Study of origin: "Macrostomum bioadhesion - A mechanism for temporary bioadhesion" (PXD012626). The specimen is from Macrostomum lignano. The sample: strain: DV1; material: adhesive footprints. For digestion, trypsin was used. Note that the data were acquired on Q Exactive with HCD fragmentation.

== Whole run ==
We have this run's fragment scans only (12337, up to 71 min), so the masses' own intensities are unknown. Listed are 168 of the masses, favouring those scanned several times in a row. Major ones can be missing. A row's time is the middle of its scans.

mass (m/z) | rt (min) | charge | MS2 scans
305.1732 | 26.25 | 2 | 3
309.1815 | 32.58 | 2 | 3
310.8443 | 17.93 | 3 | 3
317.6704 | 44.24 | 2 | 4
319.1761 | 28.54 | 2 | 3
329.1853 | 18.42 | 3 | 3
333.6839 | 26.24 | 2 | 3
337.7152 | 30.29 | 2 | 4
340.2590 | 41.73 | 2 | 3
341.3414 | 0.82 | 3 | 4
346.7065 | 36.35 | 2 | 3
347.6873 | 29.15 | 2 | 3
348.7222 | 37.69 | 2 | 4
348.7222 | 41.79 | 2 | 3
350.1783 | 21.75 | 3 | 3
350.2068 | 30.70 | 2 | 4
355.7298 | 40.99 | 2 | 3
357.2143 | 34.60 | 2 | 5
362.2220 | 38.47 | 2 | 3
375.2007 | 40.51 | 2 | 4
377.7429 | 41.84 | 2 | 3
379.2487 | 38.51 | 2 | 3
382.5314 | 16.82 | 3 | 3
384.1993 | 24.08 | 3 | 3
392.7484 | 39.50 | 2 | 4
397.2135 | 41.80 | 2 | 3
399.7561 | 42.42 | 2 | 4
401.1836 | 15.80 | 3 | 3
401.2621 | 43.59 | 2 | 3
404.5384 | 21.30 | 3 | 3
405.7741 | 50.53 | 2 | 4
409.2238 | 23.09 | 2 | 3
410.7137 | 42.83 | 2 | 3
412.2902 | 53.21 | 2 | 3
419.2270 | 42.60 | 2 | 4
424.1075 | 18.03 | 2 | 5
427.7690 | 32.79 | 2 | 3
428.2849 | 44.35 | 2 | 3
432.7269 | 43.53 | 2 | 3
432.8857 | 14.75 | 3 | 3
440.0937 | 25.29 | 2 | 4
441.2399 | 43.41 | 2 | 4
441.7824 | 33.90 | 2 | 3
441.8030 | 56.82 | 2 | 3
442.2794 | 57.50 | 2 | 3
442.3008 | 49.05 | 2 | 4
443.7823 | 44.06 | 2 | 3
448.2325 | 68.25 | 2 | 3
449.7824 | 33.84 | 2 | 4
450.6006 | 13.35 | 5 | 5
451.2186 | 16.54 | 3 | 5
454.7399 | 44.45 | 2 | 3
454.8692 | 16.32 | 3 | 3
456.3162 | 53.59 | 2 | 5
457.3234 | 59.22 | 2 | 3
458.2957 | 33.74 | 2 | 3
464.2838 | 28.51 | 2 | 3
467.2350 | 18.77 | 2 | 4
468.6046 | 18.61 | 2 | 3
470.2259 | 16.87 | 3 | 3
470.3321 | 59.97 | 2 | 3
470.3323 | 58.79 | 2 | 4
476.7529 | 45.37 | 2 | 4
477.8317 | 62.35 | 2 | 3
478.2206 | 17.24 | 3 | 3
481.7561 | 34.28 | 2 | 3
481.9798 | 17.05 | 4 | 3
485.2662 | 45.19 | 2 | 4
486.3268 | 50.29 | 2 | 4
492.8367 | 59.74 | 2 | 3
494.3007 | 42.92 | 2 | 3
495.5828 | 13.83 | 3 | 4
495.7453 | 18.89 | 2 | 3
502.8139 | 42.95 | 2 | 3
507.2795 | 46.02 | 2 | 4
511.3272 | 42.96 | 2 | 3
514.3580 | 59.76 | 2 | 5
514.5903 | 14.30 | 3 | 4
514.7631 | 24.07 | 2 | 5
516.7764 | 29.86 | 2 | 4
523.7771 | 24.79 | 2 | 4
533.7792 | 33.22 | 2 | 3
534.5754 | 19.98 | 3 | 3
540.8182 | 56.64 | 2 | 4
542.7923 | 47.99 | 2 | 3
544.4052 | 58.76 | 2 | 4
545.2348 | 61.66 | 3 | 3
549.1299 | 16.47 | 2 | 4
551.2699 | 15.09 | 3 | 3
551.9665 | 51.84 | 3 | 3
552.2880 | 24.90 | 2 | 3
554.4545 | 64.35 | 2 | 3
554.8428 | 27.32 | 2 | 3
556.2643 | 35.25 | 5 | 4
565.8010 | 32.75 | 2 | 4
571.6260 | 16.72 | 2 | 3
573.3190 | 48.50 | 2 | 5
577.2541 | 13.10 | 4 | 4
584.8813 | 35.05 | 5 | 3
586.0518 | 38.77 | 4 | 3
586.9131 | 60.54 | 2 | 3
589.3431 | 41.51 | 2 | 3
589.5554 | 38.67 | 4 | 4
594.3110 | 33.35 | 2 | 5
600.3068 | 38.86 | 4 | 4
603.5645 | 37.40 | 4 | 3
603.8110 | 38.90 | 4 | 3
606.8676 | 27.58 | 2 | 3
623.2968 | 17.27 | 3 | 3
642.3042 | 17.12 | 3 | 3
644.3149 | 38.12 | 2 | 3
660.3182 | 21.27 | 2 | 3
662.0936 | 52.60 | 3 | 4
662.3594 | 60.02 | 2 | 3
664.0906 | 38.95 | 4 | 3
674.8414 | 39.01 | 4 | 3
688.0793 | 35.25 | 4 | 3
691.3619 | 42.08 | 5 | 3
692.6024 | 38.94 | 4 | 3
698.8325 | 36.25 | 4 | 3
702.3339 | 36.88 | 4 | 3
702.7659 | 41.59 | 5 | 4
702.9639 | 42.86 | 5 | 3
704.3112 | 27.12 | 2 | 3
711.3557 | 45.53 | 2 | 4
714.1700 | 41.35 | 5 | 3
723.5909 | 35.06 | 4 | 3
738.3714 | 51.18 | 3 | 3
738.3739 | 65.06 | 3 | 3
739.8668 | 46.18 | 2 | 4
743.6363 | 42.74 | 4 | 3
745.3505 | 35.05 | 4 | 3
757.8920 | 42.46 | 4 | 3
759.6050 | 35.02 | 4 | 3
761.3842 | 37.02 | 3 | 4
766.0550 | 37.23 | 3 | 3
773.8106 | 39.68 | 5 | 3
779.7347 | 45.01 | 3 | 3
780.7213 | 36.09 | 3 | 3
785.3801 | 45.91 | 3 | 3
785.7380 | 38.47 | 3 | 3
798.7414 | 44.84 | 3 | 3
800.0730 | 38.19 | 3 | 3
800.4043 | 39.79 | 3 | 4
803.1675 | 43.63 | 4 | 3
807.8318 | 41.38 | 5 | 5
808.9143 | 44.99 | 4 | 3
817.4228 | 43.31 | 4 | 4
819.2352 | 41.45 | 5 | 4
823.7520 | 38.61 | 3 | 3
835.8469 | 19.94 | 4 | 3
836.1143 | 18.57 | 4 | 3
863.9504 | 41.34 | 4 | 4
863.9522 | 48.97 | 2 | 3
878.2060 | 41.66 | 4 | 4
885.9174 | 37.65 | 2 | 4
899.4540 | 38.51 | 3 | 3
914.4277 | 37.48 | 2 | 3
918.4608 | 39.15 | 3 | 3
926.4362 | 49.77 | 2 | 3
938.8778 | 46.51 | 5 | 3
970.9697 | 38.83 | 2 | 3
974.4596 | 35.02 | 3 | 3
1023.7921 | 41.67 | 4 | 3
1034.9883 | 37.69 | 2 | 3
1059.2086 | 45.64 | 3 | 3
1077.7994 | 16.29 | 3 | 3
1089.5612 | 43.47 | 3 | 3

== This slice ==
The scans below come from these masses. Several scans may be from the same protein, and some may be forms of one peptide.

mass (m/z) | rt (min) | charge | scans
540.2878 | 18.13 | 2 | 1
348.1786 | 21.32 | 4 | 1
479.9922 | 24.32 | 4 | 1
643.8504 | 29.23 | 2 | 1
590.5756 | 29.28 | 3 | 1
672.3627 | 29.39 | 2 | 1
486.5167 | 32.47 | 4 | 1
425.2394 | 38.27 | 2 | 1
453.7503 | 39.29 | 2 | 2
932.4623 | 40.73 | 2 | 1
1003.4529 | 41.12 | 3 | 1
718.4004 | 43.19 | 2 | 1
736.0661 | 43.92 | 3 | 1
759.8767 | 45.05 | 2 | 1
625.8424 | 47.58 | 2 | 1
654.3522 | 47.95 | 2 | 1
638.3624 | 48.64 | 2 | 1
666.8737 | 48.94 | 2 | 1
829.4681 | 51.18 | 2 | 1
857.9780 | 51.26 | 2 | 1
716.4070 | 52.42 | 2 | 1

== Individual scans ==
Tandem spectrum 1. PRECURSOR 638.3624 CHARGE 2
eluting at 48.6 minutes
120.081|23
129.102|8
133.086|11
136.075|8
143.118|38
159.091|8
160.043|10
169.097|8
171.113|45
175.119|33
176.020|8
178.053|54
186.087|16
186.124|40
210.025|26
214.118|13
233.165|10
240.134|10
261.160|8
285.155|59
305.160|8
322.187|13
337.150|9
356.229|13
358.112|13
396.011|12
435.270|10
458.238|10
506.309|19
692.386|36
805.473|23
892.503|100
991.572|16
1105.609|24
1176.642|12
Proposed peptide: VANVSLWALFR - 99%
Interpreted peaks:
120.081|23 <imm(F)>
129.102|8 <?>
133.086|11 <?>
136.075|8 <?>
143.118|38 <a2+>
159.091|8 <imm(W)>
160.043|10 <?>
169.097|8 <?>
171.113|45 <b2+>
175.119|33 <y1+>
176.020|8 <?>
178.053|54 <?>
186.087|16 <internal-AN>
186.124|40 <internal-NV-CO>
210.025|26 <?>
214.118|13 <internal-NV>
233.165|10 <internal-LF-CO>
240.134|10 <?>
261.160|8 <internal-LF>
285.155|59 <b3+>
305.160|8 <y2-NH3+>
322.187|13 <y2+>
337.150|9 <?>
356.229|13 <?>
358.112|13 <?>
396.011|12 <?>
435.270|10 <y3+>
458.238|10 <internal-SLWA>
506.309|19 <y4+>
692.386|36 <y5+>
805.473|23 <y6+>
892.503|100 <y7+>
991.572|16 <y8+>
1105.609|24 <y9+>
1176.642|12 <y10+>

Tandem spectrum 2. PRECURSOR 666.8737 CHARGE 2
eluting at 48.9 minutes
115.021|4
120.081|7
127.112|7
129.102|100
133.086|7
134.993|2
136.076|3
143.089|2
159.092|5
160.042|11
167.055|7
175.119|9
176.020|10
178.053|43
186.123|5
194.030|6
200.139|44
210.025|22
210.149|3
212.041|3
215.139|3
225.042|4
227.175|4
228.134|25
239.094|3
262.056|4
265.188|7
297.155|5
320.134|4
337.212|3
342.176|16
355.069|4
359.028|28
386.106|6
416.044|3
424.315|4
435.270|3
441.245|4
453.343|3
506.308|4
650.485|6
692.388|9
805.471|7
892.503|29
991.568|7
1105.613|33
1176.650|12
Relative to scan 1, this peptide measures about 57.02 Da heavier. Shared peaks include scan 1's y3+, y4+, y5+, y6+, y7+, y8+, y9+ and y10+. Moved by the same mass: scan 1's b2+ to 228.134, b3+ to 342.176.
Proposed peptide: [Carbamidomethyl]-VANVSLWALFR - 85%; or anything else - 15%
Interpreted peaks:
115.021|4 <?>
120.081|7 <imm(F)>
127.112|7 <?>
129.102|100 <a1+>
133.086|7 <?>
134.993|2 <?>
136.076|3 <?>
143.089|2 <?>
159.092|5 <imm(W)>
160.042|11 <?>
167.055|7 <?>
175.119|9 <y1+>
176.020|10 <?>
178.053|43 <?>
186.123|5 <?>
194.030|6 <?>
200.139|44 <a2+>
210.025|22 <?>
210.149|3 <?>
212.041|3 <?>
215.139|3 <?>
225.042|4 <?>
227.175|4 <?>
228.134|25 <b2+>
239.094|3 <?>
262.056|4 <?>
265.188|7 <?>
297.155|5 <?>
320.134|4 <?>
337.212|3 <?>
342.176|16 <b3+>
355.069|4 <?>
359.028|28 <?>
386.106|6 <?>
416.044|3 <?>
424.315|4 <?>
435.270|3 <y3+>
441.245|4 <b4+>
453.343|3 <?>
506.308|4 <y4+>
650.485|6 <?>
692.388|9 <y5+>
805.471|7 <y6+>
892.503|29 <y7+>
991.568|7 <y8+>
1105.613|33 <y9+>
1176.650|12 <y10+>

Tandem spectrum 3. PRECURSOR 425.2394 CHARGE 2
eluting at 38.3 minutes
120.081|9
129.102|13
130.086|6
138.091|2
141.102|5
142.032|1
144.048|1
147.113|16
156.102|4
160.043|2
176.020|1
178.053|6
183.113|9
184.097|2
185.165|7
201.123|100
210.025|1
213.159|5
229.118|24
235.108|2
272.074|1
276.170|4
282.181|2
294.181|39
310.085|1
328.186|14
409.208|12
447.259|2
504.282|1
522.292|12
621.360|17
Proposed peptide: DLVLDFK - 99%
Interpreted peaks:
120.081|9 <imm(F)>
129.102|13 <y1-H2O+>
130.086|6 <y1-NH3+>
138.091|2 <?>
141.102|5 <?>
142.032|1 <?>
144.048|1 <?>
147.113|16 <y1+>
156.102|4 <?>
160.043|2 <?>
176.020|1 <?>
178.053|6 <?>
183.113|9 <?>
184.097|2 <?>
185.165|7 <internal-LV-CO>
201.123|100 <a2+>
210.025|1 <?>
213.159|5 <internal-LV>
229.118|24 <b2+>
235.108|2 <?>
272.074|1 <?>
276.170|4 <y2-H2O+>
282.181|2 <?>
294.181|39 <y2+>
310.085|1 <?>
328.186|14 <b3+>
409.208|12 <y3+>
447.259|2 <?>
504.282|1 <y4-H2O+>
522.292|12 <y4+>
621.360|17 <y5+>

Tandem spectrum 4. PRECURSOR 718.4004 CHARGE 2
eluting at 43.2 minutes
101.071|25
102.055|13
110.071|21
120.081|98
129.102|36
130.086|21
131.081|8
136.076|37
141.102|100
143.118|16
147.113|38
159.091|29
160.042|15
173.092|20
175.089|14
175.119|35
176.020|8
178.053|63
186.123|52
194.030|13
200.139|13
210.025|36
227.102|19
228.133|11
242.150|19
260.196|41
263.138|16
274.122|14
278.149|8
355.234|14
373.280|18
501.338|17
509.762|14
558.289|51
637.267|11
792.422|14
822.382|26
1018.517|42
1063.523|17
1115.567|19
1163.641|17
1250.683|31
Proposed peptide: K[Carbamidomethyl]SC[Carbamidomethyl]EFLLQLLK - 55%; or [Carbamidomethyl]-KSC[Carbamidomethyl]EFLLQLLK - 30%
Interpreted peaks, assuming the first:
101.071|25 <imm(Q)>
102.055|13 <imm(E)>
110.071|21 <?>
120.081|98 <imm(F)>
129.102|36 <y1-H2O+>
130.086|21 <y1-NH3+>
131.081|8 <?>
136.076|37 <?>
141.102|100 <?>
143.118|16 <?>
147.113|38 <y1+>
159.091|29 <?>
160.042|15 <?>
173.092|20 <?>
175.089|14 <?>
175.119|35 <?>
176.020|8 <?>
178.053|63 <?>
186.123|52 <?>
194.030|13 <?>
200.139|13 <?>
210.025|36 <?>
227.102|19 <?>
228.133|11 <?>
242.150|19 <?>
260.196|41 <y2+>
263.138|16 <?>
274.122|14 <?>
278.149|8 <?>
355.234|14 <internal-LLQ>
373.280|18 <y3+>
501.338|17 <y4+>
509.762|14 <?>
558.289|51 <?>
637.267|11 <?>
792.422|14 <?>
822.382|26 <b6+>
1018.517|42 <?>
1063.523|17 <b8+>
1115.567|19 <?>
1163.641|17 <y9+>
1250.683|31 <y10+>

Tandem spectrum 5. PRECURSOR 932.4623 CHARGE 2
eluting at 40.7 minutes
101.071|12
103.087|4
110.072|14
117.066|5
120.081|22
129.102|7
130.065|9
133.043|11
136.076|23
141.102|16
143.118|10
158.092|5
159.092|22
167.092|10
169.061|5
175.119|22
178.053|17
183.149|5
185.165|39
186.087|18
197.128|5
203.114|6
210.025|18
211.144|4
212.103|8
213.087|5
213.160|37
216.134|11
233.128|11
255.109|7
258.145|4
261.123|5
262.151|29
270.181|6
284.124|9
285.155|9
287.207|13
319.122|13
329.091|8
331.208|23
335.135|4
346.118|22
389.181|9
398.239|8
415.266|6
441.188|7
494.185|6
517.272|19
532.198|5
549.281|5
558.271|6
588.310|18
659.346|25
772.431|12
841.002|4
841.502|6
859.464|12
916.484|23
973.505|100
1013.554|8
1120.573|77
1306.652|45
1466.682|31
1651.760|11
Proposed peptide: LVGQC[Carbamidomethyl]WFGGSIAAGEGVR - 99%
Interpreted peaks:
101.071|12 <imm(Q)>
103.087|4 <?>
110.072|14 <?>
117.066|5 <?>
120.081|22 <imm(F)>
129.102|7 <?>
130.065|9 <?>
133.043|11 <imm(C(cam))>
136.076|23 <?>
141.102|16 <?>
143.118|10 <?>
158.092|5 <y1-NH3+>
159.092|22 <imm(W)>
167.092|10 <?>
169.061|5 <?>
175.119|22 <y1+>
178.053|17 <?>
183.149|5 <?>
185.165|39 <a2+>
186.087|18 <internal-GQ>
197.128|5 <?>
203.114|6 <?>
210.025|18 <?>
211.144|4 <?>
212.103|8 <?>
213.087|5 <?>
213.160|37 <b2+>
216.134|11 <?>
233.128|11 <?>
255.109|7 <?>
258.145|4 <internal-GSI>
261.123|5 <?>
262.151|29 <?>
270.181|6 <b3+>
284.124|9 <?>
285.155|9 <internal-VGQ>
287.207|13 <?>
319.122|13 <?>
329.091|8 <?>
331.208|23 <y3+>
335.135|4 <?>
346.118|22 <internal-GQC[Carbamidomethyl]>
389.181|9 <?>
398.239|8 <b4+>
415.266|6 <?>
441.188|7 <?>
494.185|6 <internal-C[Carbamidomethyl]WF>
517.272|19 <y5+>
532.198|5 <internal-GQC[Carbamidomethyl]W>
549.281|5 <?>
558.271|6 <b5+>
588.310|18 <y6+>
659.346|25 <y7+>
772.431|12 <y8+>
841.002|4 <?>
841.502|6 <?>
859.464|12 <y9+>
916.484|23 <y10+>
973.505|100 <y11+>
1013.554|8 <?>
1120.573|77 <y12+>
1306.652|45 <y13+>
1466.682|31 <y14+>
1651.760|11 <y16+>

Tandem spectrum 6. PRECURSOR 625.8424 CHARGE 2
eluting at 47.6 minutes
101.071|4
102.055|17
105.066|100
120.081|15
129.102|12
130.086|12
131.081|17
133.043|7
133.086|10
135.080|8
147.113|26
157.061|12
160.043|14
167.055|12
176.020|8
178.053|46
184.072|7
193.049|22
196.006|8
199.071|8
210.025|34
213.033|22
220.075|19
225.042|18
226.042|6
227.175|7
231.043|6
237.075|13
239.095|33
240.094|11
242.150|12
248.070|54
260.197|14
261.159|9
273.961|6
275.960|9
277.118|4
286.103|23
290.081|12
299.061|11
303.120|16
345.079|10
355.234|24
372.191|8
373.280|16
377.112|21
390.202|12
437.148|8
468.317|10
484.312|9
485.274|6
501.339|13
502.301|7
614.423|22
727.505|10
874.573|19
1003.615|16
Proposed peptide: SC[Carbamidomethyl]EFLLQLLK - 99%
Interpreted peaks:
101.071|4 <imm(Q)>
102.055|17 <imm(E)>
105.066|100 <?>
120.081|15 <imm(F)>
129.102|12 <y1-H2O+>
130.086|12 <y1-NH3+>
131.081|17 <?>
133.043|7 <imm(C(cam))>
133.086|10 <?>
135.080|8 <?>
147.113|26 <y1+>
157.061|12 <?>
160.043|14 <?>
167.055|12 <?>
176.020|8 <?>
178.053|46 <?>
184.072|7 <?>
193.049|22 <?>
196.006|8 <?>
199.071|8 <?>
210.025|34 <?>
213.033|22 <?>
220.075|19 <a2+>
225.042|18 <?>
226.042|6 <?>
227.175|7 <?>
231.043|6 <?>
237.075|13 <?>
239.095|33 <?>
240.094|11 <?>
242.150|12 <?>
248.070|54 <b2+>
260.197|14 <y2+>
261.159|9 <?>
273.961|6 <?>
275.960|9 <?>
277.118|4 <?>
286.103|23 <?>
290.081|12 <?>
299.061|11 <?>
303.120|16 <?>
345.079|10 <?>
355.234|24 <internal-LLQ>
372.191|8 <internal-EFL-H2O>
373.280|16 <y3+>
377.112|21 <b3+>
390.202|12 <internal-EFL>
437.148|8 <internal-C[Carbamidomethyl]EF>
468.317|10 <internal-LLQL>
484.312|9 <y4-NH3+>
485.274|6 <?>
501.339|13 <y4+>
502.301|7 <internal-FLLQ>
614.423|22 <y5+>
727.505|10 <y6+>
874.573|19 <y7+>
1003.615|16 <y8+>

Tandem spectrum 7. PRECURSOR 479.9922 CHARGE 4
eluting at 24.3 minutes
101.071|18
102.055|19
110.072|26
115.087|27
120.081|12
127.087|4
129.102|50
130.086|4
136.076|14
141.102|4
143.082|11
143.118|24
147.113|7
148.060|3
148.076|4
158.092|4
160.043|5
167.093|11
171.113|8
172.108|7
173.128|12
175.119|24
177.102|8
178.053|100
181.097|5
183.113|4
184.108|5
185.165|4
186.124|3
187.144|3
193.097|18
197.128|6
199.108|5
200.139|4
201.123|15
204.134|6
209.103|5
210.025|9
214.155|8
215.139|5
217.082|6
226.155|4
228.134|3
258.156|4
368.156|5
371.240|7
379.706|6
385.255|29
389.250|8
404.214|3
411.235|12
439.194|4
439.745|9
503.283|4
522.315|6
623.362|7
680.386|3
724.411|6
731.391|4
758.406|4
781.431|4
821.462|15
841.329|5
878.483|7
Proposed peptide: AATEH[Carbamidomethyl]AESELPTTHPIR - 20%; or [Carbamidomethyl]-AATEHAESELPTTHPIR - 10%; or anything else - 70%
Interpreted peaks, assuming the first:
101.071|18 <?>
102.055|19 <imm(E)>
110.072|26 <imm(H)>
115.087|27 <a2+>
120.081|12 <?>
127.087|4 <?>
129.102|50 <?>
130.086|4 <?>
136.076|14 <?>
141.102|4 <?>
143.082|11 <b2+>
143.118|24 <?>
147.113|7 <?>
148.060|3 <?>
148.076|4 <?>
158.092|4 <y1-NH3+>
160.043|5 <?>
167.093|11 <?>
171.113|8 <?>
172.108|7 <?>
173.128|12 <?>
175.119|24 <y1+>
177.102|8 <?>
178.053|100 <?>
181.097|5 <?>
183.113|4 <?>
184.108|5 <?>
185.165|4 <?>
186.124|3 <?>
187.144|3 <?>
193.097|18 <?>
197.128|6 <?>
199.108|5 <?>
200.139|4 <?>
201.123|15 <?>
204.134|6 <?>
209.103|5 <?>
210.025|9 <?>
214.155|8 <?>
215.139|5 <?>
217.082|6 <?>
226.155|4 <?>
228.134|3 <?>
258.156|4 <?>
368.156|5 <?>
371.240|7 <?>
379.706|6 <?>
385.255|29 <y3+>
389.250|8 <?>
404.214|3 <?>
411.235|12 <y7++>
439.194|4 <?>
439.745|9 <?>
503.283|4 <?>
522.315|6 <y4+>
623.362|7 <y5+>
680.386|3 <?>
724.411|6 <y6+>
731.391|4 <?>
758.406|4 <?>
781.431|4 <?>
821.462|15 <y7+>
841.329|5 <?>
878.483|7 <?>

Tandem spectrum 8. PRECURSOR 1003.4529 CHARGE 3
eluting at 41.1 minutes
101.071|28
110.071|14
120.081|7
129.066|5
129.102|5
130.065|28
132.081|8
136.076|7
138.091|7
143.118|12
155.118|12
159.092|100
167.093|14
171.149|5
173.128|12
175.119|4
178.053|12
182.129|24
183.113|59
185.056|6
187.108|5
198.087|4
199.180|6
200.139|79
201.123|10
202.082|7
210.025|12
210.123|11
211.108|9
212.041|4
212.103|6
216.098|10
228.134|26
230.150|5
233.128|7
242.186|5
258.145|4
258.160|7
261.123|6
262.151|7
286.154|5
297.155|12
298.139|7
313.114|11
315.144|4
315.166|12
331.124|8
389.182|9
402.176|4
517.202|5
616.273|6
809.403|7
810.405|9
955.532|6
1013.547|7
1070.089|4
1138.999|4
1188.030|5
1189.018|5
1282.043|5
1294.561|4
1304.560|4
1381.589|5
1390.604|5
Proposed peptide: unknown

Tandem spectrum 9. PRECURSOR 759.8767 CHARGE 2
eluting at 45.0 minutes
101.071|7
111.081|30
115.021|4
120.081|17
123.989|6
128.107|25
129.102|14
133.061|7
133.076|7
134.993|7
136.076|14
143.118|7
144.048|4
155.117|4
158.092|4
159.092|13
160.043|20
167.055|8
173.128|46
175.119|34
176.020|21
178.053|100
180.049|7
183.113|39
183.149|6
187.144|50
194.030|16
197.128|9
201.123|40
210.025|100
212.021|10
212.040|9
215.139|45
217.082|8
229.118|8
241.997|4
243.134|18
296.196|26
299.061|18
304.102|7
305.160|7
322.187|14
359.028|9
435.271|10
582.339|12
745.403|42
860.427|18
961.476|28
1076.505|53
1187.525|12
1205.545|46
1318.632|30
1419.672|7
Proposed peptide: VTLEDTDYFLFR - 99%
Interpreted peaks:
101.071|7 <?>
111.081|30 <?>
115.021|4 <?>
120.081|17 <imm(F)>
123.989|6 <?>
128.107|25 <?>
129.102|14 <?>
133.061|7 <?>
133.076|7 <?>
134.993|7 <?>
136.076|14 <imm(Y)>
143.118|7 <?>
144.048|4 <?>
155.117|4 <?>
158.092|4 <y1-NH3+>
159.092|13 <?>
160.043|20 <?>
167.055|8 <?>
173.128|46 <a2+>
175.119|34 <y1+>
176.020|21 <?>
178.053|100 <?>
180.049|7 <?>
183.113|39 <b2-H2O+>
183.149|6 <?>
187.144|50 <internal-TL-CO>
194.030|16 <?>
197.128|9 <internal-TL-H2O>
201.123|40 <b2+>
210.025|100 <?>
212.021|10 <?>
212.040|9 <?>
215.139|45 <internal-TL>
217.082|8 <internal-DT>
229.118|8 <?>
241.997|4 <?>
243.134|18 <internal-LE>
296.196|26 <b3-H2O+>
299.061|18 <?>
304.102|7 <?>
305.160|7 <y2-NH3+>
322.187|14 <y2+>
359.028|9 <?>
435.271|10 <y3+>
582.339|12 <y4+>
745.403|42 <y5+>
860.427|18 <y6+>
961.476|28 <y7+>
1076.505|53 <y8+>
1187.525|12 <y9-H2O+>
1205.545|46 <y9+>
1318.632|30 <y10+>
1419.672|7 <y11+>

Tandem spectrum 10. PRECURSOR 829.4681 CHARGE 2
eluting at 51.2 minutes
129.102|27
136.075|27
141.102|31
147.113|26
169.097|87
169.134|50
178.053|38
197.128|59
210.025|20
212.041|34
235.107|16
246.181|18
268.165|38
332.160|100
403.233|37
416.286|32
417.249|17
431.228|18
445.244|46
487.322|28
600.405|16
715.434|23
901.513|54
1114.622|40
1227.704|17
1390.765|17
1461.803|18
Proposed peptide: VPAYLNVWDIAGLVK - 99%
Interpreted peaks:
129.102|27 <y1-H2O+>
136.075|27 <imm(Y)>
141.102|31 <internal-PA-CO>
147.113|26 <y1+>
169.097|87 <internal-PA>
169.134|50 <a2+>
178.053|38 <?>
197.128|59 <b2+>
210.025|20 <?>
212.041|34 <?>
235.107|16 <internal-AY>
246.181|18 <y2+>
268.165|38 <b3+>
332.160|100 <internal-PAY>
403.233|37 <a4+>
416.286|32 <y4+>
417.249|17 <?>
431.228|18 <b4+>
445.244|46 <internal-PAYL>
487.322|28 <y5+>
600.405|16 <y6+>
715.434|23 <y7+>
901.513|54 <y8+>
1114.622|40 <y10+>
1227.704|17 <y11+>
1390.765|17 <y12+>
1461.803|18 <y13+>

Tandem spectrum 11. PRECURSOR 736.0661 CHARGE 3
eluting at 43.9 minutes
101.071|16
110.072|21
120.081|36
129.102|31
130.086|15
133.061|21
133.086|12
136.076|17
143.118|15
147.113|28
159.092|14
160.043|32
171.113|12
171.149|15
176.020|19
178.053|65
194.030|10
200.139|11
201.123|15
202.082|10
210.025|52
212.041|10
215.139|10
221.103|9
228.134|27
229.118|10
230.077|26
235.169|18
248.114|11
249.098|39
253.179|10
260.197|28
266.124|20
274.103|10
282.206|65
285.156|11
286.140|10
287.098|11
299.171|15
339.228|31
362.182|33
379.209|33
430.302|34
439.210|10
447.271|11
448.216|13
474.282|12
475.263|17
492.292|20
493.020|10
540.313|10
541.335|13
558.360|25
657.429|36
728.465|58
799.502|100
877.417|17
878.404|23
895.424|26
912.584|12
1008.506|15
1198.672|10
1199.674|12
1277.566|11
Proposed peptide: QHLLSSNDLGDNLAAVQGLLK - 99%
Interpreted peaks:
101.071|16 <a1+>
110.072|21 <imm(H)>
120.081|36 <?>
129.102|31 <y1-H2O+>
130.086|15 <y1-NH3+>
133.061|21 <?>
133.086|12 <?>
136.076|17 <?>
143.118|15 <internal-LG-CO>
147.113|28 <y1+>
159.092|14 <?>
160.043|32 <?>
171.113|12 <internal-LG>
171.149|15 <?>
176.020|19 <?>
178.053|65 <?>
194.030|10 <?>
200.139|11 <internal-NL-CO>
201.123|15 <internal-LS>
202.082|10 <internal-SN>
210.025|52 <?>
212.041|10 <?>
215.139|10 <?>
221.103|9 <?>
228.134|27 <internal-NL>
229.118|10 <internal-DL>
230.077|26 <internal-ND>
235.169|18 <?>
248.114|11 <b2-H2O+>
249.098|39 <b2-NH3+>
253.179|10 <?>
260.197|28 <y2+>
266.124|20 <b2+>
274.103|10 <?>
282.206|65 <?>
285.156|11 <internal-VQG>
286.140|10 <internal-DLG>
287.098|11 <internal-GDN>
299.171|15 <internal-NLA>
339.228|31 <?>
362.182|33 <b3-NH3+>
379.209|33 <b3+>
430.302|34 <y4+>
439.210|10 <b8-H2O++>
447.271|11 <?>
448.216|13 <b8++>
474.282|12 <b4-H2O+>
475.263|17 <b4-NH3+>
492.292|20 <b4+>
493.020|10 <?>
540.313|10 <?>
541.335|13 <y5-NH3+>
558.360|25 <y5+>
657.429|36 <y6+>
728.465|58 <y7+>
799.502|100 <y8+>
877.417|17 <b8-H2O+>
878.404|23 <b8-NH3+>
895.424|26 <b8+>
912.584|12 <y9+>
1008.506|15 <b9+>
1198.672|10 <y12+>
1199.674|12 <y12+ isotope>
1277.566|11 <b12-NH3+>

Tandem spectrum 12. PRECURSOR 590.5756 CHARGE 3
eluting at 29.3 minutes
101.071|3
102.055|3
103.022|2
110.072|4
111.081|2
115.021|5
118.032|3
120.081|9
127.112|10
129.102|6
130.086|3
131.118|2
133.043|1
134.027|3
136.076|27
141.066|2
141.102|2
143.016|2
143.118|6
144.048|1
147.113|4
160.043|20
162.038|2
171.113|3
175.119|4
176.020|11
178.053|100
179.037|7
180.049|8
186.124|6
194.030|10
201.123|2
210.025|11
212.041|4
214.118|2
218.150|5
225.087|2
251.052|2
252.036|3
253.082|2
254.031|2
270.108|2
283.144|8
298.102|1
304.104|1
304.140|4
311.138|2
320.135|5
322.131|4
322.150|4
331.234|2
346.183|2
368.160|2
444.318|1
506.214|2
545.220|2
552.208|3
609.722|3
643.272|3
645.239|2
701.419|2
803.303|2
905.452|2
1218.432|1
Proposed peptide: YFGLAN[Deamidated]GNEC[Carbamidomethyl]HC[Carbamidomethyl]GNR - 98%
Interpreted peaks:
101.071|3 <?>
102.055|3 <imm(E)>
103.022|2 <?>
110.072|4 <imm(H)>
111.081|2 <?>
115.021|5 <?>
118.032|3 <?>
120.081|9 <imm(F)>
127.112|10 <?>
129.102|6 <?>
130.086|3 <?>
131.118|2 <?>
133.043|1 <imm(C(cam))>
134.027|3 <?>
136.076|27 <imm(Y)>
141.066|2 <?>
141.102|2 <?>
143.016|2 <?>
143.118|6 <?>
144.048|1 <?>
147.113|4 <?>
160.043|20 <?>
162.038|2 <?>
171.113|3 <?>
175.119|4 <y1+>
176.020|11 <?>
178.053|100 <?>
179.037|7 <?>
180.049|8 <?>
186.124|6 <?>
194.030|10 <?>
201.123|2 <?>
210.025|11 <?>
212.041|4 <?>
214.118|2 <?>
218.150|5 <?>
225.087|2 <?>
251.052|2 <?>
252.036|3 <?>
253.082|2 <?>
254.031|2 <?>
270.108|2 <?>
283.144|8 <a2+>
298.102|1 <?>
304.104|1 <?>
304.140|4 <?>
311.138|2 <b2+>
320.135|5 <?>
322.131|4 <?>
322.150|4 <?>
331.234|2 <?>
346.183|2 <y3+>
368.160|2 <b3+>
444.318|1 <?>
506.214|2 <y4+>
545.220|2 <?>
552.208|3 <y9++>
609.722|3 <y10++>
643.272|3 <y5+>
645.239|2 <y11++>
701.419|2 <?>
803.303|2 <y6+>
905.452|2 <?>
1218.432|1 <y10+>

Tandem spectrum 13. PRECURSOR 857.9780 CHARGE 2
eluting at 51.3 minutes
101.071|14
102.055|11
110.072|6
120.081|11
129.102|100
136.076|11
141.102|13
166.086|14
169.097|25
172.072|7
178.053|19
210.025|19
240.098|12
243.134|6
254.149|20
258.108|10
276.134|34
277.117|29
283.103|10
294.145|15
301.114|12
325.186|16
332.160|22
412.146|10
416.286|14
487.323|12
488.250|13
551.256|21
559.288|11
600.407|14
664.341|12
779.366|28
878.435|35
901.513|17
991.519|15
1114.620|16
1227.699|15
Compared with scan 10, this peptide measures about 57.02 Da heavier. Shared peaks include scan 10's y4+, y5+, y6+, y8+, y10+ and y11+. Shifted by that mass: that scan's b2+ to 254.149, b3+ to 325.186, b4+ to 488.250.
Proposed peptide: [Carbamidomethyl]-VPAYLNVWDIAGLVK - 70%; or anything else - 30%
Interpreted peaks:
101.071|14 <?>
102.055|11 <?>
110.072|6 <?>
120.081|11 <?>
129.102|100 <a1+>
136.076|11 <imm(Y)>
141.102|13 <?>
166.086|14 <?>
169.097|25 <?>
172.072|7 <?>
178.053|19 <?>
210.025|19 <?>
240.098|12 <?>
243.134|6 <?>
254.149|20 <b2+>
258.108|10 <?>
276.134|34 <?>
277.117|29 <?>
283.103|10 <?>
294.145|15 <?>
301.114|12 <?>
325.186|16 <b3+>
332.160|22 <internal-PAY>
412.146|10 <?>
416.286|14 <y4+>
487.323|12 <y5+>
488.250|13 <b4+>
551.256|21 <?>
559.288|11 <internal-PAYLN>
600.407|14 <y6+>
664.341|12 <?>
779.366|28 <?>
878.435|35 <?>
901.513|17 <y8+>
991.519|15 <?>
1114.620|16 <y10+>
1227.699|15 <y11+>

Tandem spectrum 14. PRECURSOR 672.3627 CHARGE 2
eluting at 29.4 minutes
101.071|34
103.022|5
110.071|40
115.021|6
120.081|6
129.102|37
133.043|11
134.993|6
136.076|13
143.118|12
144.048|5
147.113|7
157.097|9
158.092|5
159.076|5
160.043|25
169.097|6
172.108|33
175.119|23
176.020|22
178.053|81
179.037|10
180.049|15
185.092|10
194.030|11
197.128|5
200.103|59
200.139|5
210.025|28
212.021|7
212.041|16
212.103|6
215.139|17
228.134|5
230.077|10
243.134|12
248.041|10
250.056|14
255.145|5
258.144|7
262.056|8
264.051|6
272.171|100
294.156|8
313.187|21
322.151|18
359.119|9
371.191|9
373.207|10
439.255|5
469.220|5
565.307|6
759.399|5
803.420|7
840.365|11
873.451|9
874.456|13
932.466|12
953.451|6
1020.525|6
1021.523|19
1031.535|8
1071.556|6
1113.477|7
Proposed peptide: [Carbamidomethyl]-AAIVSAEGDALAAK - 35%; or anything else - 65%
Interpreted peaks:
101.071|34 <a1+>
103.022|5 <?>
110.071|40 <?>
115.021|6 <?>
120.081|6 <?>
129.102|37 <y1-H2O+>
133.043|11 <?>
134.993|6 <?>
136.076|13 <?>
143.118|12 <?>
144.048|5 <?>
147.113|7 <y1+>
157.097|9 <?>
158.092|5 <?>
159.076|5 <?>
160.043|25 <?>
169.097|6 <?>
172.108|33 <a2+>
175.119|23 <?>
176.020|22 <?>
178.053|81 <?>
179.037|10 <?>
180.049|15 <?>
185.092|10 <?>
194.030|11 <?>
197.128|5 <?>
200.103|59 <b2+>
200.139|5 <y2-H2O+>
210.025|28 <?>
212.021|7 <?>
212.041|16 <?>
212.103|6 <?>
215.139|17 <?>
228.134|5 <?>
230.077|10 <?>
243.134|12 <?>
248.041|10 <?>
250.056|14 <?>
255.145|5 <?>
258.144|7 <?>
262.056|8 <?>
264.051|6 <?>
272.171|100 <?>
294.156|8 <?>
313.187|21 <b3+>
322.151|18 <?>
359.119|9 <?>
371.191|9 <?>
373.207|10 <?>
439.255|5 <?>
469.220|5 <?>
565.307|6 <?>
759.399|5 <?>
803.420|7 <?>
840.365|11 <?>
873.451|9 <?>
874.456|13 <?>
932.466|12 <y10+>
953.451|6 <?>
1020.525|6 <?>
1021.523|19 <?>
1031.535|8 <y11+>
1071.556|6 <?>
1113.477|7 <?>

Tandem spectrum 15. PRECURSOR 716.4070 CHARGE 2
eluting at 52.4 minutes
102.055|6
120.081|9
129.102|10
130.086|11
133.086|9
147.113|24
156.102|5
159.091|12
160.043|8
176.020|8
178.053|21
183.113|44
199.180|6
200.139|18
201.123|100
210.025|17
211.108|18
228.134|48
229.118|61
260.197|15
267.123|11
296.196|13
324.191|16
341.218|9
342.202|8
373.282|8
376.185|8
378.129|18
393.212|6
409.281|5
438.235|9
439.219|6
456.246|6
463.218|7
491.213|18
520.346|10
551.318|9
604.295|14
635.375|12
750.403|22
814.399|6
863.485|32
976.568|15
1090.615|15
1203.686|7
Proposed peptide: EVLNLLDDFLIK - 99%
Interpreted peaks:
102.055|6 <a1+>
120.081|9 <imm(F)>
129.102|10 <y1-H2O+>
130.086|11 <y1-NH3+>
133.086|9 <?>
147.113|24 <y1+>
156.102|5 <?>
159.091|12 <?>
160.043|8 <?>
176.020|8 <?>
178.053|21 <?>
183.113|44 <?>
199.180|6 <?>
200.139|18 <internal-LN-CO>
201.123|100 <a2+>
210.025|17 <?>
211.108|18 <b2-H2O+>
228.134|48 <internal-LN>
229.118|61 <b2+>
260.197|15 <y2+>
267.123|11 <?>
296.196|13 <?>
324.191|16 <b3-H2O+>
341.218|9 <internal-LNL>
342.202|8 <b3+>
373.282|8 <y3+>
376.185|8 <internal-DFL>
378.129|18 <internal-DDF>
393.212|6 <?>
409.281|5 <?>
438.235|9 <b4-H2O+>
439.219|6 <b4-NH3+>
456.246|6 <b4+>
463.218|7 <?>
491.213|18 <internal-LDDF>
520.346|10 <y4+>
551.318|9 <b5-H2O+>
604.295|14 <?>
635.375|12 <y5+>
750.403|22 <y6+>
814.399|6 <?>
863.485|32 <y7+>
976.568|15 <y8+>
1090.615|15 <y9+>
1203.686|7 <y10+>

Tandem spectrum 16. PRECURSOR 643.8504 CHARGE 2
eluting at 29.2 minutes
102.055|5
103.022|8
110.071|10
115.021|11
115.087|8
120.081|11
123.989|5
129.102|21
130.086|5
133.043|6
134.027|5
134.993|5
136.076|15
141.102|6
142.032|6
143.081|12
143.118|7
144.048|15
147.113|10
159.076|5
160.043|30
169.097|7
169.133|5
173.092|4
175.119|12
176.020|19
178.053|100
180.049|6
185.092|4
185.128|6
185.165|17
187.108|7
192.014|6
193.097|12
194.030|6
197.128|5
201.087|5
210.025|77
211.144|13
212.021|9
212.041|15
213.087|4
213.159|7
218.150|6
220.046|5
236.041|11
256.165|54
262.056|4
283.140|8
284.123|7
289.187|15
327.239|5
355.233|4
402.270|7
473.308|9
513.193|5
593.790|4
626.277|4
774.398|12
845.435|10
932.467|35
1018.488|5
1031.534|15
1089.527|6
Proposed peptide: AAIVSAEGDALAAK - 99%
Interpreted peaks:
102.055|5 <imm(E)>
103.022|8 <?>
110.071|10 <?>
115.021|11 <?>
115.087|8 <a2+>
120.081|11 <?>
123.989|5 <?>
129.102|21 <y1-H2O+>
130.086|5 <y1-NH3+>
133.043|6 <?>
134.027|5 <?>
134.993|5 <?>
136.076|15 <?>
141.102|6 <?>
142.032|6 <?>
143.081|12 <b2+>
143.118|7 <?>
144.048|15 <?>
147.113|10 <y1+>
159.076|5 <?>
160.043|30 <?>
169.097|7 <?>
169.133|5 <?>
173.092|4 <?>
175.119|12 <?>
176.020|19 <?>
178.053|100 <?>
180.049|6 <?>
185.092|4 <?>
185.128|6 <?>
185.165|17 <?>
187.108|7 <?>
192.014|6 <?>
193.097|12 <?>
194.030|6 <?>
197.128|5 <?>
201.087|5 <?>
210.025|77 <?>
211.144|13 <?>
212.021|9 <?>
212.041|15 <?>
213.087|4 <?>
213.159|7 <?>
218.150|6 <y2+>
220.046|5 <?>
236.041|11 <?>
256.165|54 <b3+>
262.056|4 <?>
283.140|8 <?>
284.123|7 <?>
289.187|15 <y3+>
327.239|5 <a4+>
355.233|4 <b4+>
402.270|7 <y4+>
473.308|9 <y5+>
513.193|5 <?>
593.790|4 <?>
626.277|4 <?>
774.398|12 <y8+>
845.435|10 <y9+>
932.467|35 <y10+>
1018.488|5 <?>
1031.534|15 <y11+>
1089.527|6 <?>

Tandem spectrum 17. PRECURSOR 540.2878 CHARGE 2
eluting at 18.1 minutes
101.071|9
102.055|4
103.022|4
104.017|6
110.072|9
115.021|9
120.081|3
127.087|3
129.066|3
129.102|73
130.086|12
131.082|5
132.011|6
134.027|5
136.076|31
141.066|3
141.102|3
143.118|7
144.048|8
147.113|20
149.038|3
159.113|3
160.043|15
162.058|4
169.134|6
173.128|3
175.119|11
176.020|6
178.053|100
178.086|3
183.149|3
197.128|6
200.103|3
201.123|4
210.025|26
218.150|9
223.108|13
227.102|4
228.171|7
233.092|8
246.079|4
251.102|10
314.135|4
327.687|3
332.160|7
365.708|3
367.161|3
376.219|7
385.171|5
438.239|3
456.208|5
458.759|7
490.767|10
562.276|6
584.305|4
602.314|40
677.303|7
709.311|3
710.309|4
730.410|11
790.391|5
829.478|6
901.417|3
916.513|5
Proposed peptide: YSVKPESAAK - 99%
Interpreted peaks:
101.071|9 <?>
102.055|4 <imm(E)>
103.022|4 <?>
104.017|6 <?>
110.072|9 <?>
115.021|9 <?>
120.081|3 <?>
127.087|3 <?>
129.066|3 <?>
129.102|73 <y1-H2O+>
130.086|12 <y1-NH3+>
131.082|5 <?>
132.011|6 <?>
134.027|5 <?>
136.076|31 <imm(Y)>
141.066|3 <?>
141.102|3 <?>
143.118|7 <?>
144.048|8 <?>
147.113|20 <y1+>
149.038|3 <?>
159.113|3 <?>
160.043|15 <?>
162.058|4 <?>
169.134|6 <?>
173.128|3 <?>
175.119|11 <?>
176.020|6 <?>
178.053|100 <?>
178.086|3 <?>
183.149|3 <?>
197.128|6 <?>
200.103|3 <?>
201.123|4 <y2-NH3+>
210.025|26 <?>
218.150|9 <y2+>
223.108|13 <a2+>
227.102|4 <?>
228.171|7 <?>
233.092|8 <b2-H2O+>
246.079|4 <?>
251.102|10 <b2+>
314.135|4 <internal-PES>
327.687|3 <?>
332.160|7 <b3-H2O+>
365.708|3 <y7++>
367.161|3 <?>
376.219|7 <y4+>
385.171|5 <internal-PESA>
438.239|3 <?>
456.208|5 <internal-PESAA>
458.759|7 <y9++>
490.767|10 <?>
562.276|6 <?>
584.305|4 <y6-H2O+>
602.314|40 <y6+>
677.303|7 <?>
709.311|3 <?>
710.309|4 <?>
730.410|11 <y7+>
790.391|5 <?>
829.478|6 <y8+>
901.417|3 <?>
916.513|5 <y9+>

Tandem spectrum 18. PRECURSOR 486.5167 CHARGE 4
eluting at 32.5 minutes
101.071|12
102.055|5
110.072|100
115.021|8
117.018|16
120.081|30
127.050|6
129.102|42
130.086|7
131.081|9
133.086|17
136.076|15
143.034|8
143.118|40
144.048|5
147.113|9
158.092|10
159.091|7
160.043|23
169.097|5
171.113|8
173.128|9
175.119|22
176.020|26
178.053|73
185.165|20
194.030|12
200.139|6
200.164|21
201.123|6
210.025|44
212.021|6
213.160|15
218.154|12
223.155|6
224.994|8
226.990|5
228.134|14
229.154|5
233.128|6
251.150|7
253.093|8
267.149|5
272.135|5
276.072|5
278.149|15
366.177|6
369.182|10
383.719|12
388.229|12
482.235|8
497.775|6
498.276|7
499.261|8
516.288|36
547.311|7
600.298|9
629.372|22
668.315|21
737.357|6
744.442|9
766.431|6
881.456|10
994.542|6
Proposed peptide: KGLDADHLVIDHIQVNR - 99%
Interpreted peaks:
101.071|12 <imm(Q)>
102.055|5 <?>
110.072|100 <imm(H)>
115.021|8 <?>
117.018|16 <?>
120.081|30 <?>
127.050|6 <?>
129.102|42 <?>
130.086|7 <?>
131.081|9 <?>
133.086|17 <?>
136.076|15 <?>
143.034|8 <?>
143.118|40 <?>
144.048|5 <?>
147.113|9 <?>
158.092|10 <y1-NH3+>
159.091|7 <?>
160.043|23 <?>
169.097|5 <b2-NH3+>
171.113|8 <?>
173.128|9 <?>
175.119|22 <y1+>
176.020|26 <?>
178.053|73 <?>
185.165|20 <?>
194.030|12 <?>
200.139|6 <?>
200.164|21 <?>
201.123|6 <?>
210.025|44 <?>
212.021|6 <?>
213.160|15 <?>
218.154|12 <?>
223.155|6 <?>
224.994|8 <?>
226.990|5 <?>
228.134|14 <?>
229.154|5 <?>
233.128|6 <?>
251.150|7 <?>
253.093|8 <?>
267.149|5 <?>
272.135|5 <y2-NH3+>
276.072|5 <?>
278.149|15 <?>
366.177|6 <internal-DHL>
369.182|10 <b7++>
383.719|12 <y6++>
388.229|12 <y3+>
482.235|8 <?>
497.775|6 <y8++>
498.276|7 <y4-H2O+>
499.261|8 <y4-NH3+>
516.288|36 <y4+>
547.311|7 <y9++>
600.298|9 <b6+>
629.372|22 <y5+>
668.315|21 <?>
737.357|6 <b7+>
744.442|9 <?>
766.431|6 <y6+>
881.456|10 <y7+>
994.542|6 <y8+>

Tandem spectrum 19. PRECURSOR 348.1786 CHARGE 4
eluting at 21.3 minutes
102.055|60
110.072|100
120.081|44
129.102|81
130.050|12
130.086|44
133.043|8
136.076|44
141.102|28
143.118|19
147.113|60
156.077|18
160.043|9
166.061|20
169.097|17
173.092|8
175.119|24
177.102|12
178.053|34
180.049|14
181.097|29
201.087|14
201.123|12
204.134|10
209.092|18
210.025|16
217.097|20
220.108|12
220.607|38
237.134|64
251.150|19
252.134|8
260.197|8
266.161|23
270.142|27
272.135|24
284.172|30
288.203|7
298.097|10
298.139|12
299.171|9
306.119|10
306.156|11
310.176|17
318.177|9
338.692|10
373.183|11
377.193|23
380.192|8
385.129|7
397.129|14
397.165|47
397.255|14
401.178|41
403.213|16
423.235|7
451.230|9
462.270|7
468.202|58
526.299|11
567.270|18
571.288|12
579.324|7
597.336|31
Proposed peptide: VHC[Carbamidomethyl]AVEPAELHK - 99%
Interpreted peaks:
102.055|60 <imm(E)>
110.072|100 <imm(H)>
120.081|44 <?>
129.102|81 <y1-H2O+>
130.050|12 <?>
130.086|44 <y1-NH3+>
133.043|8 <imm(C(cam))>
136.076|44 <?>
141.102|28 <?>
143.118|19 <?>
147.113|60 <y1+>
156.077|18 <?>
160.043|9 <?>
166.061|20 <?>
169.097|17 <?>
173.092|8 <?>
175.119|24 <?>
177.102|12 <?>
178.053|34 <?>
180.049|14 <?>
181.097|29 <?>
201.087|14 <?>
201.123|12 <?>
204.134|10 <?>
209.092|18 <?>
210.025|16 <?>
217.097|20 <?>
220.108|12 <?>
220.607|38 <?>
237.134|64 <b2+>
251.150|19 <?>
252.134|8 <?>
260.197|8 <?>
266.161|23 <y2-H2O+>
270.142|27 <?>
272.135|24 <?>
284.172|30 <y2+>
288.203|7 <?>
298.097|10 <?>
298.139|12 <internal-EPA>
299.171|9 <y5++>
306.119|10 <?>
306.156|11 <?>
310.176|17 <?>
318.177|9 <?>
338.692|10 <y6-H2O++>
373.183|11 <?>
377.193|23 <?>
380.192|8 <internal-ELH>
385.129|7 <?>
397.129|14 <?>
397.165|47 <b3+>
397.255|14 <y3+>
401.178|41 <?>
403.213|16 <y7-H2O++>
423.235|7 <?>
451.230|9 <internal-AELH>
462.270|7 <?>
468.202|58 <b4+>
526.299|11 <y4+>
567.270|18 <b5+>
571.288|12 <?>
579.324|7 <y5-H2O+>
597.336|31 <y5+>

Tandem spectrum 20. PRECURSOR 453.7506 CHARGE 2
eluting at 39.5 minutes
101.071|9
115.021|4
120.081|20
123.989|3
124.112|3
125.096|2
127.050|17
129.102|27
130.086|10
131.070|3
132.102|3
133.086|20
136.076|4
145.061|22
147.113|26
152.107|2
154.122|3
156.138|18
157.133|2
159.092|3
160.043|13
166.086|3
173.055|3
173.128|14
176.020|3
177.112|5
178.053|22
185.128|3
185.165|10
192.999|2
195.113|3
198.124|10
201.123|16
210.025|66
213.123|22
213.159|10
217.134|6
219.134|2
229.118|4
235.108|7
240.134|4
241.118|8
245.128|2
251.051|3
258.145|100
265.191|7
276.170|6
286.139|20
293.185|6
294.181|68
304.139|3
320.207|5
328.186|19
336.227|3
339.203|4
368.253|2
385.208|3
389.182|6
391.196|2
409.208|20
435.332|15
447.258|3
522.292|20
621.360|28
Compared with scan 3, this peptide measures about 57.02 Da heavier. Recurring here: that scan's y1+, y2+, y3+, y4+ and y5+. Moved by the same mass: that scan's b2+ to 286.139, b3+ to 385.208.
Proposed peptide: [Carbamidomethyl]-DLVLDFK - 85%; or anything else - 15%
Interpreted peaks:
101.071|9 <?>
115.021|4 <?>
120.081|20 <imm(F)>
123.989|3 <?>
124.112|3 <?>
125.096|2 <?>
127.050|17 <?>
129.102|27 <y1-H2O+>
130.086|10 <y1-NH3+>
131.070|3 <?>
132.102|3 <?>
133.086|20 <?>
136.076|4 <?>
145.061|22 <a1+>
147.113|26 <y1+>
152.107|2 <?>
154.122|3 <?>
156.138|18 <?>
157.133|2 <?>
159.092|3 <?>
160.043|13 <?>
166.086|3 <?>
173.055|3 <b1+>
173.128|14 <?>
176.020|3 <?>
177.112|5 <?>
178.053|22 <?>
185.128|3 <?>
185.165|10 <internal-LV-CO>
192.999|2 <?>
195.113|3 <?>
198.124|10 <?>
201.123|16 <internal-LD-CO>
210.025|66 <?>
213.123|22 <?>
213.159|10 <internal-LV>
217.134|6 <?>
219.134|2 <?>
229.118|4 <internal-LD>
235.108|7 <?>
240.134|4 <?>
241.118|8 <?>
245.128|2 <?>
251.051|3 <?>
258.145|100 <a2+>
265.191|7 <?>
276.170|6 <y2-H2O+>
286.139|20 <b2+>
293.185|6 <?>
294.181|68 <y2+>
304.139|3 <?>
320.207|5 <?>
328.186|19 <internal-VLD>
336.227|3 <?>
339.203|4 <?>
368.253|2 <?>
385.208|3 <b3+>
389.182|6 <?>
391.196|2 <y3-H2O+>
409.208|20 <y3+>
435.332|15 <?>
447.258|3 <?>
522.292|20 <y4+>
621.360|28 <y5+>

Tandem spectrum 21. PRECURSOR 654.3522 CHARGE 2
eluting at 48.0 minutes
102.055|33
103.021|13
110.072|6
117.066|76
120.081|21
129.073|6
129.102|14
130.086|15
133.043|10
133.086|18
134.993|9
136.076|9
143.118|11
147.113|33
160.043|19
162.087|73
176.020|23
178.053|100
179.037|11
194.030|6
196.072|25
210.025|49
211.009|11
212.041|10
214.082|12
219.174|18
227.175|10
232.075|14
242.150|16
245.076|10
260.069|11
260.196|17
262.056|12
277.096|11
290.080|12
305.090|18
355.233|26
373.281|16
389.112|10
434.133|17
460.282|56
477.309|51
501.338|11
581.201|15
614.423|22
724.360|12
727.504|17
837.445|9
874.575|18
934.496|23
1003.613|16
Relative to scan 6, this peptide measures about 57.02 Da heavier. The peaks in common include scan 6's y1+, y2+, y3+, y4+, y5+, y6+, y7+ and y8+. Shifted by that mass: scan 6's b2+ to 305.090, b3+ to 434.133.
Proposed peptide: [Carbamidomethyl]-SC[Carbamidomethyl]EFLLQLLK - 90%
Interpreted peaks:
102.055|33 <imm(E)>
103.021|13 <?>
110.072|6 <?>
117.066|76 <a1+>
120.081|21 <imm(F)>
129.073|6 <?>
129.102|14 <y1-H2O+>
130.086|15 <y1-NH3+>
133.043|10 <imm(C(cam))>
133.086|18 <?>
134.993|9 <?>
136.076|9 <?>
143.118|11 <?>
147.113|33 <y1+>
160.043|19 <?>
162.087|73 <?>
176.020|23 <?>
178.053|100 <?>
179.037|11 <?>
194.030|6 <?>
196.072|25 <?>
210.025|49 <?>
211.009|11 <?>
212.041|10 <?>
214.082|12 <?>
219.174|18 <?>
227.175|10 <?>
232.075|14 <?>
242.150|16 <?>
245.076|10 <?>
260.069|11 <?>
260.196|17 <y2+>
262.056|12 <?>
277.096|11 <a2+>
290.080|12 <?>
305.090|18 <b2+>
355.233|26 <internal-LLQ>
373.281|16 <y3+>
389.112|10 <?>
434.133|17 <b3+>
460.282|56 <?>
477.309|51 <?>
501.338|11 <y4+>
581.201|15 <b4+>
614.423|22 <y5+>
724.360|12 <?>
727.504|17 <y6+>
837.445|9 <?>
874.575|18 <y7+>
934.496|23 <?>
1003.613|16 <y8+>

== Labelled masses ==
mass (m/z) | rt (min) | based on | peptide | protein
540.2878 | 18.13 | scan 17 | YSVKPESAAK | a variant or close relative of Large ribosomal subunit protein uL22 (A0A1I8HH01)
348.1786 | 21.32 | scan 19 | VHC[Carbamidomethyl]AVEPAELHK | Methanethiol oxidase (A0A1I8HDK9)
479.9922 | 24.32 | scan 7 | AATEH[Carbamidomethyl]AESELPTTHPIR (only a guess) | 14-3-3 domain-containing protein (A0A267DBP9), if the peptide is right
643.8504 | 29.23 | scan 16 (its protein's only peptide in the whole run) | AAIVSAEGDALAAK | Prohibitin (A0A267DEF5) (rests on one peptide)
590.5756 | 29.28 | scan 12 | YFGLAN[Deamidated]GNEC[Carbamidomethyl]HC[Carbamidomethyl]GNR | WSC domain-containing protein (A0A267GGD4)
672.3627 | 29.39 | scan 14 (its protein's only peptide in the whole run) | [Carbamidomethyl]-AAIVSAEGDALAAK (only a guess) | Prohibitin (A0A267DEF5), if the peptide is right (rests on one peptide)
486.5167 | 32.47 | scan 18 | KGLDADHLVIDHIQVNR | Large ribosomal subunit protein uL22 (A0A1I8HH01)
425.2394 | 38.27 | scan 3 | DLVLDFK | WSC domain-containing protein (A0A267GGD4)
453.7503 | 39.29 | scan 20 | [Carbamidomethyl]-DLVLDFK | WSC domain-containing protein (A0A267GGD4)
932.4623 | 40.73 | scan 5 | LVGQC[Carbamidomethyl]WFGGSIAAGEGVR | Methanethiol oxidase (A0A1I8HDK9)
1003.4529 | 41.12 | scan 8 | no label | -
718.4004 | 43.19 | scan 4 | K[Carbamidomethyl]SC[Carbamidomethyl]EFLLQLLK (site uncertain) | Large ribosomal subunit protein uL22 (A0A1I8HH01)
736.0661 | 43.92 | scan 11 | QHLLSSNDLGDNLAAVQGLLK | SH3 domain-containing protein (A0A267GU25)
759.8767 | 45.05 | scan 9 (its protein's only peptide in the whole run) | VTLEDTDYFLFR | 10 kDa heat shock protein, mitochondrial (A0A267F8P0) (rests on one peptide)
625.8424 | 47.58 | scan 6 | SC[Carbamidomethyl]EFLLQLLK | Large ribosomal subunit protein uL22 (A0A1I8HH01)
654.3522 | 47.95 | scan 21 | [Carbamidomethyl]-SC[Carbamidomethyl]EFLLQLLK | Large ribosomal subunit protein uL22 (A0A1I8HH01)
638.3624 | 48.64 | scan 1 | VANVSLWALFR | Small ribosomal subunit protein uS12 (A0A1I8J964)
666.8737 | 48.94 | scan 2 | [Carbamidomethyl]-VANVSLWALFR | Small ribosomal subunit protein uS12 (A0A1I8J964)
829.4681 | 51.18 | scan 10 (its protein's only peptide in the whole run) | VPAYLNVWDIAGLVK | Obg-like ATPase 1 (A0A267H8F1) (rests on one peptide)
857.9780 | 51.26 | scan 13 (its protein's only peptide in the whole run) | [Carbamidomethyl]-VPAYLNVWDIAGLVK (uncertain) | Obg-like ATPase 1 (A0A267H8F1), if the peptide is right (rests on one peptide)
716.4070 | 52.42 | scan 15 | EVLNLLDDFLIK | 14-3-3 domain-containing protein (A0A267DBP9)

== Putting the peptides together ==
- Scans 3, 12 and 20: 2 peptides of WSC domain-containing protein (BOX15_Mlig011934g4, A0A267GGD4). These scans cover residues 85-91 and 115-129 of its 170 residues.
- Scans 4, 6, 17, 18 and 21: 4 peptides of Large ribosomal subunit protein uL22 (A0A1I8HH01) or of its close relatives.
- Scans 5 and 19: 2 peptides of Methanethiol oxidase (A0A1I8HDK9). These scans cover residues 116-127 and 345-362 of its 474 residues.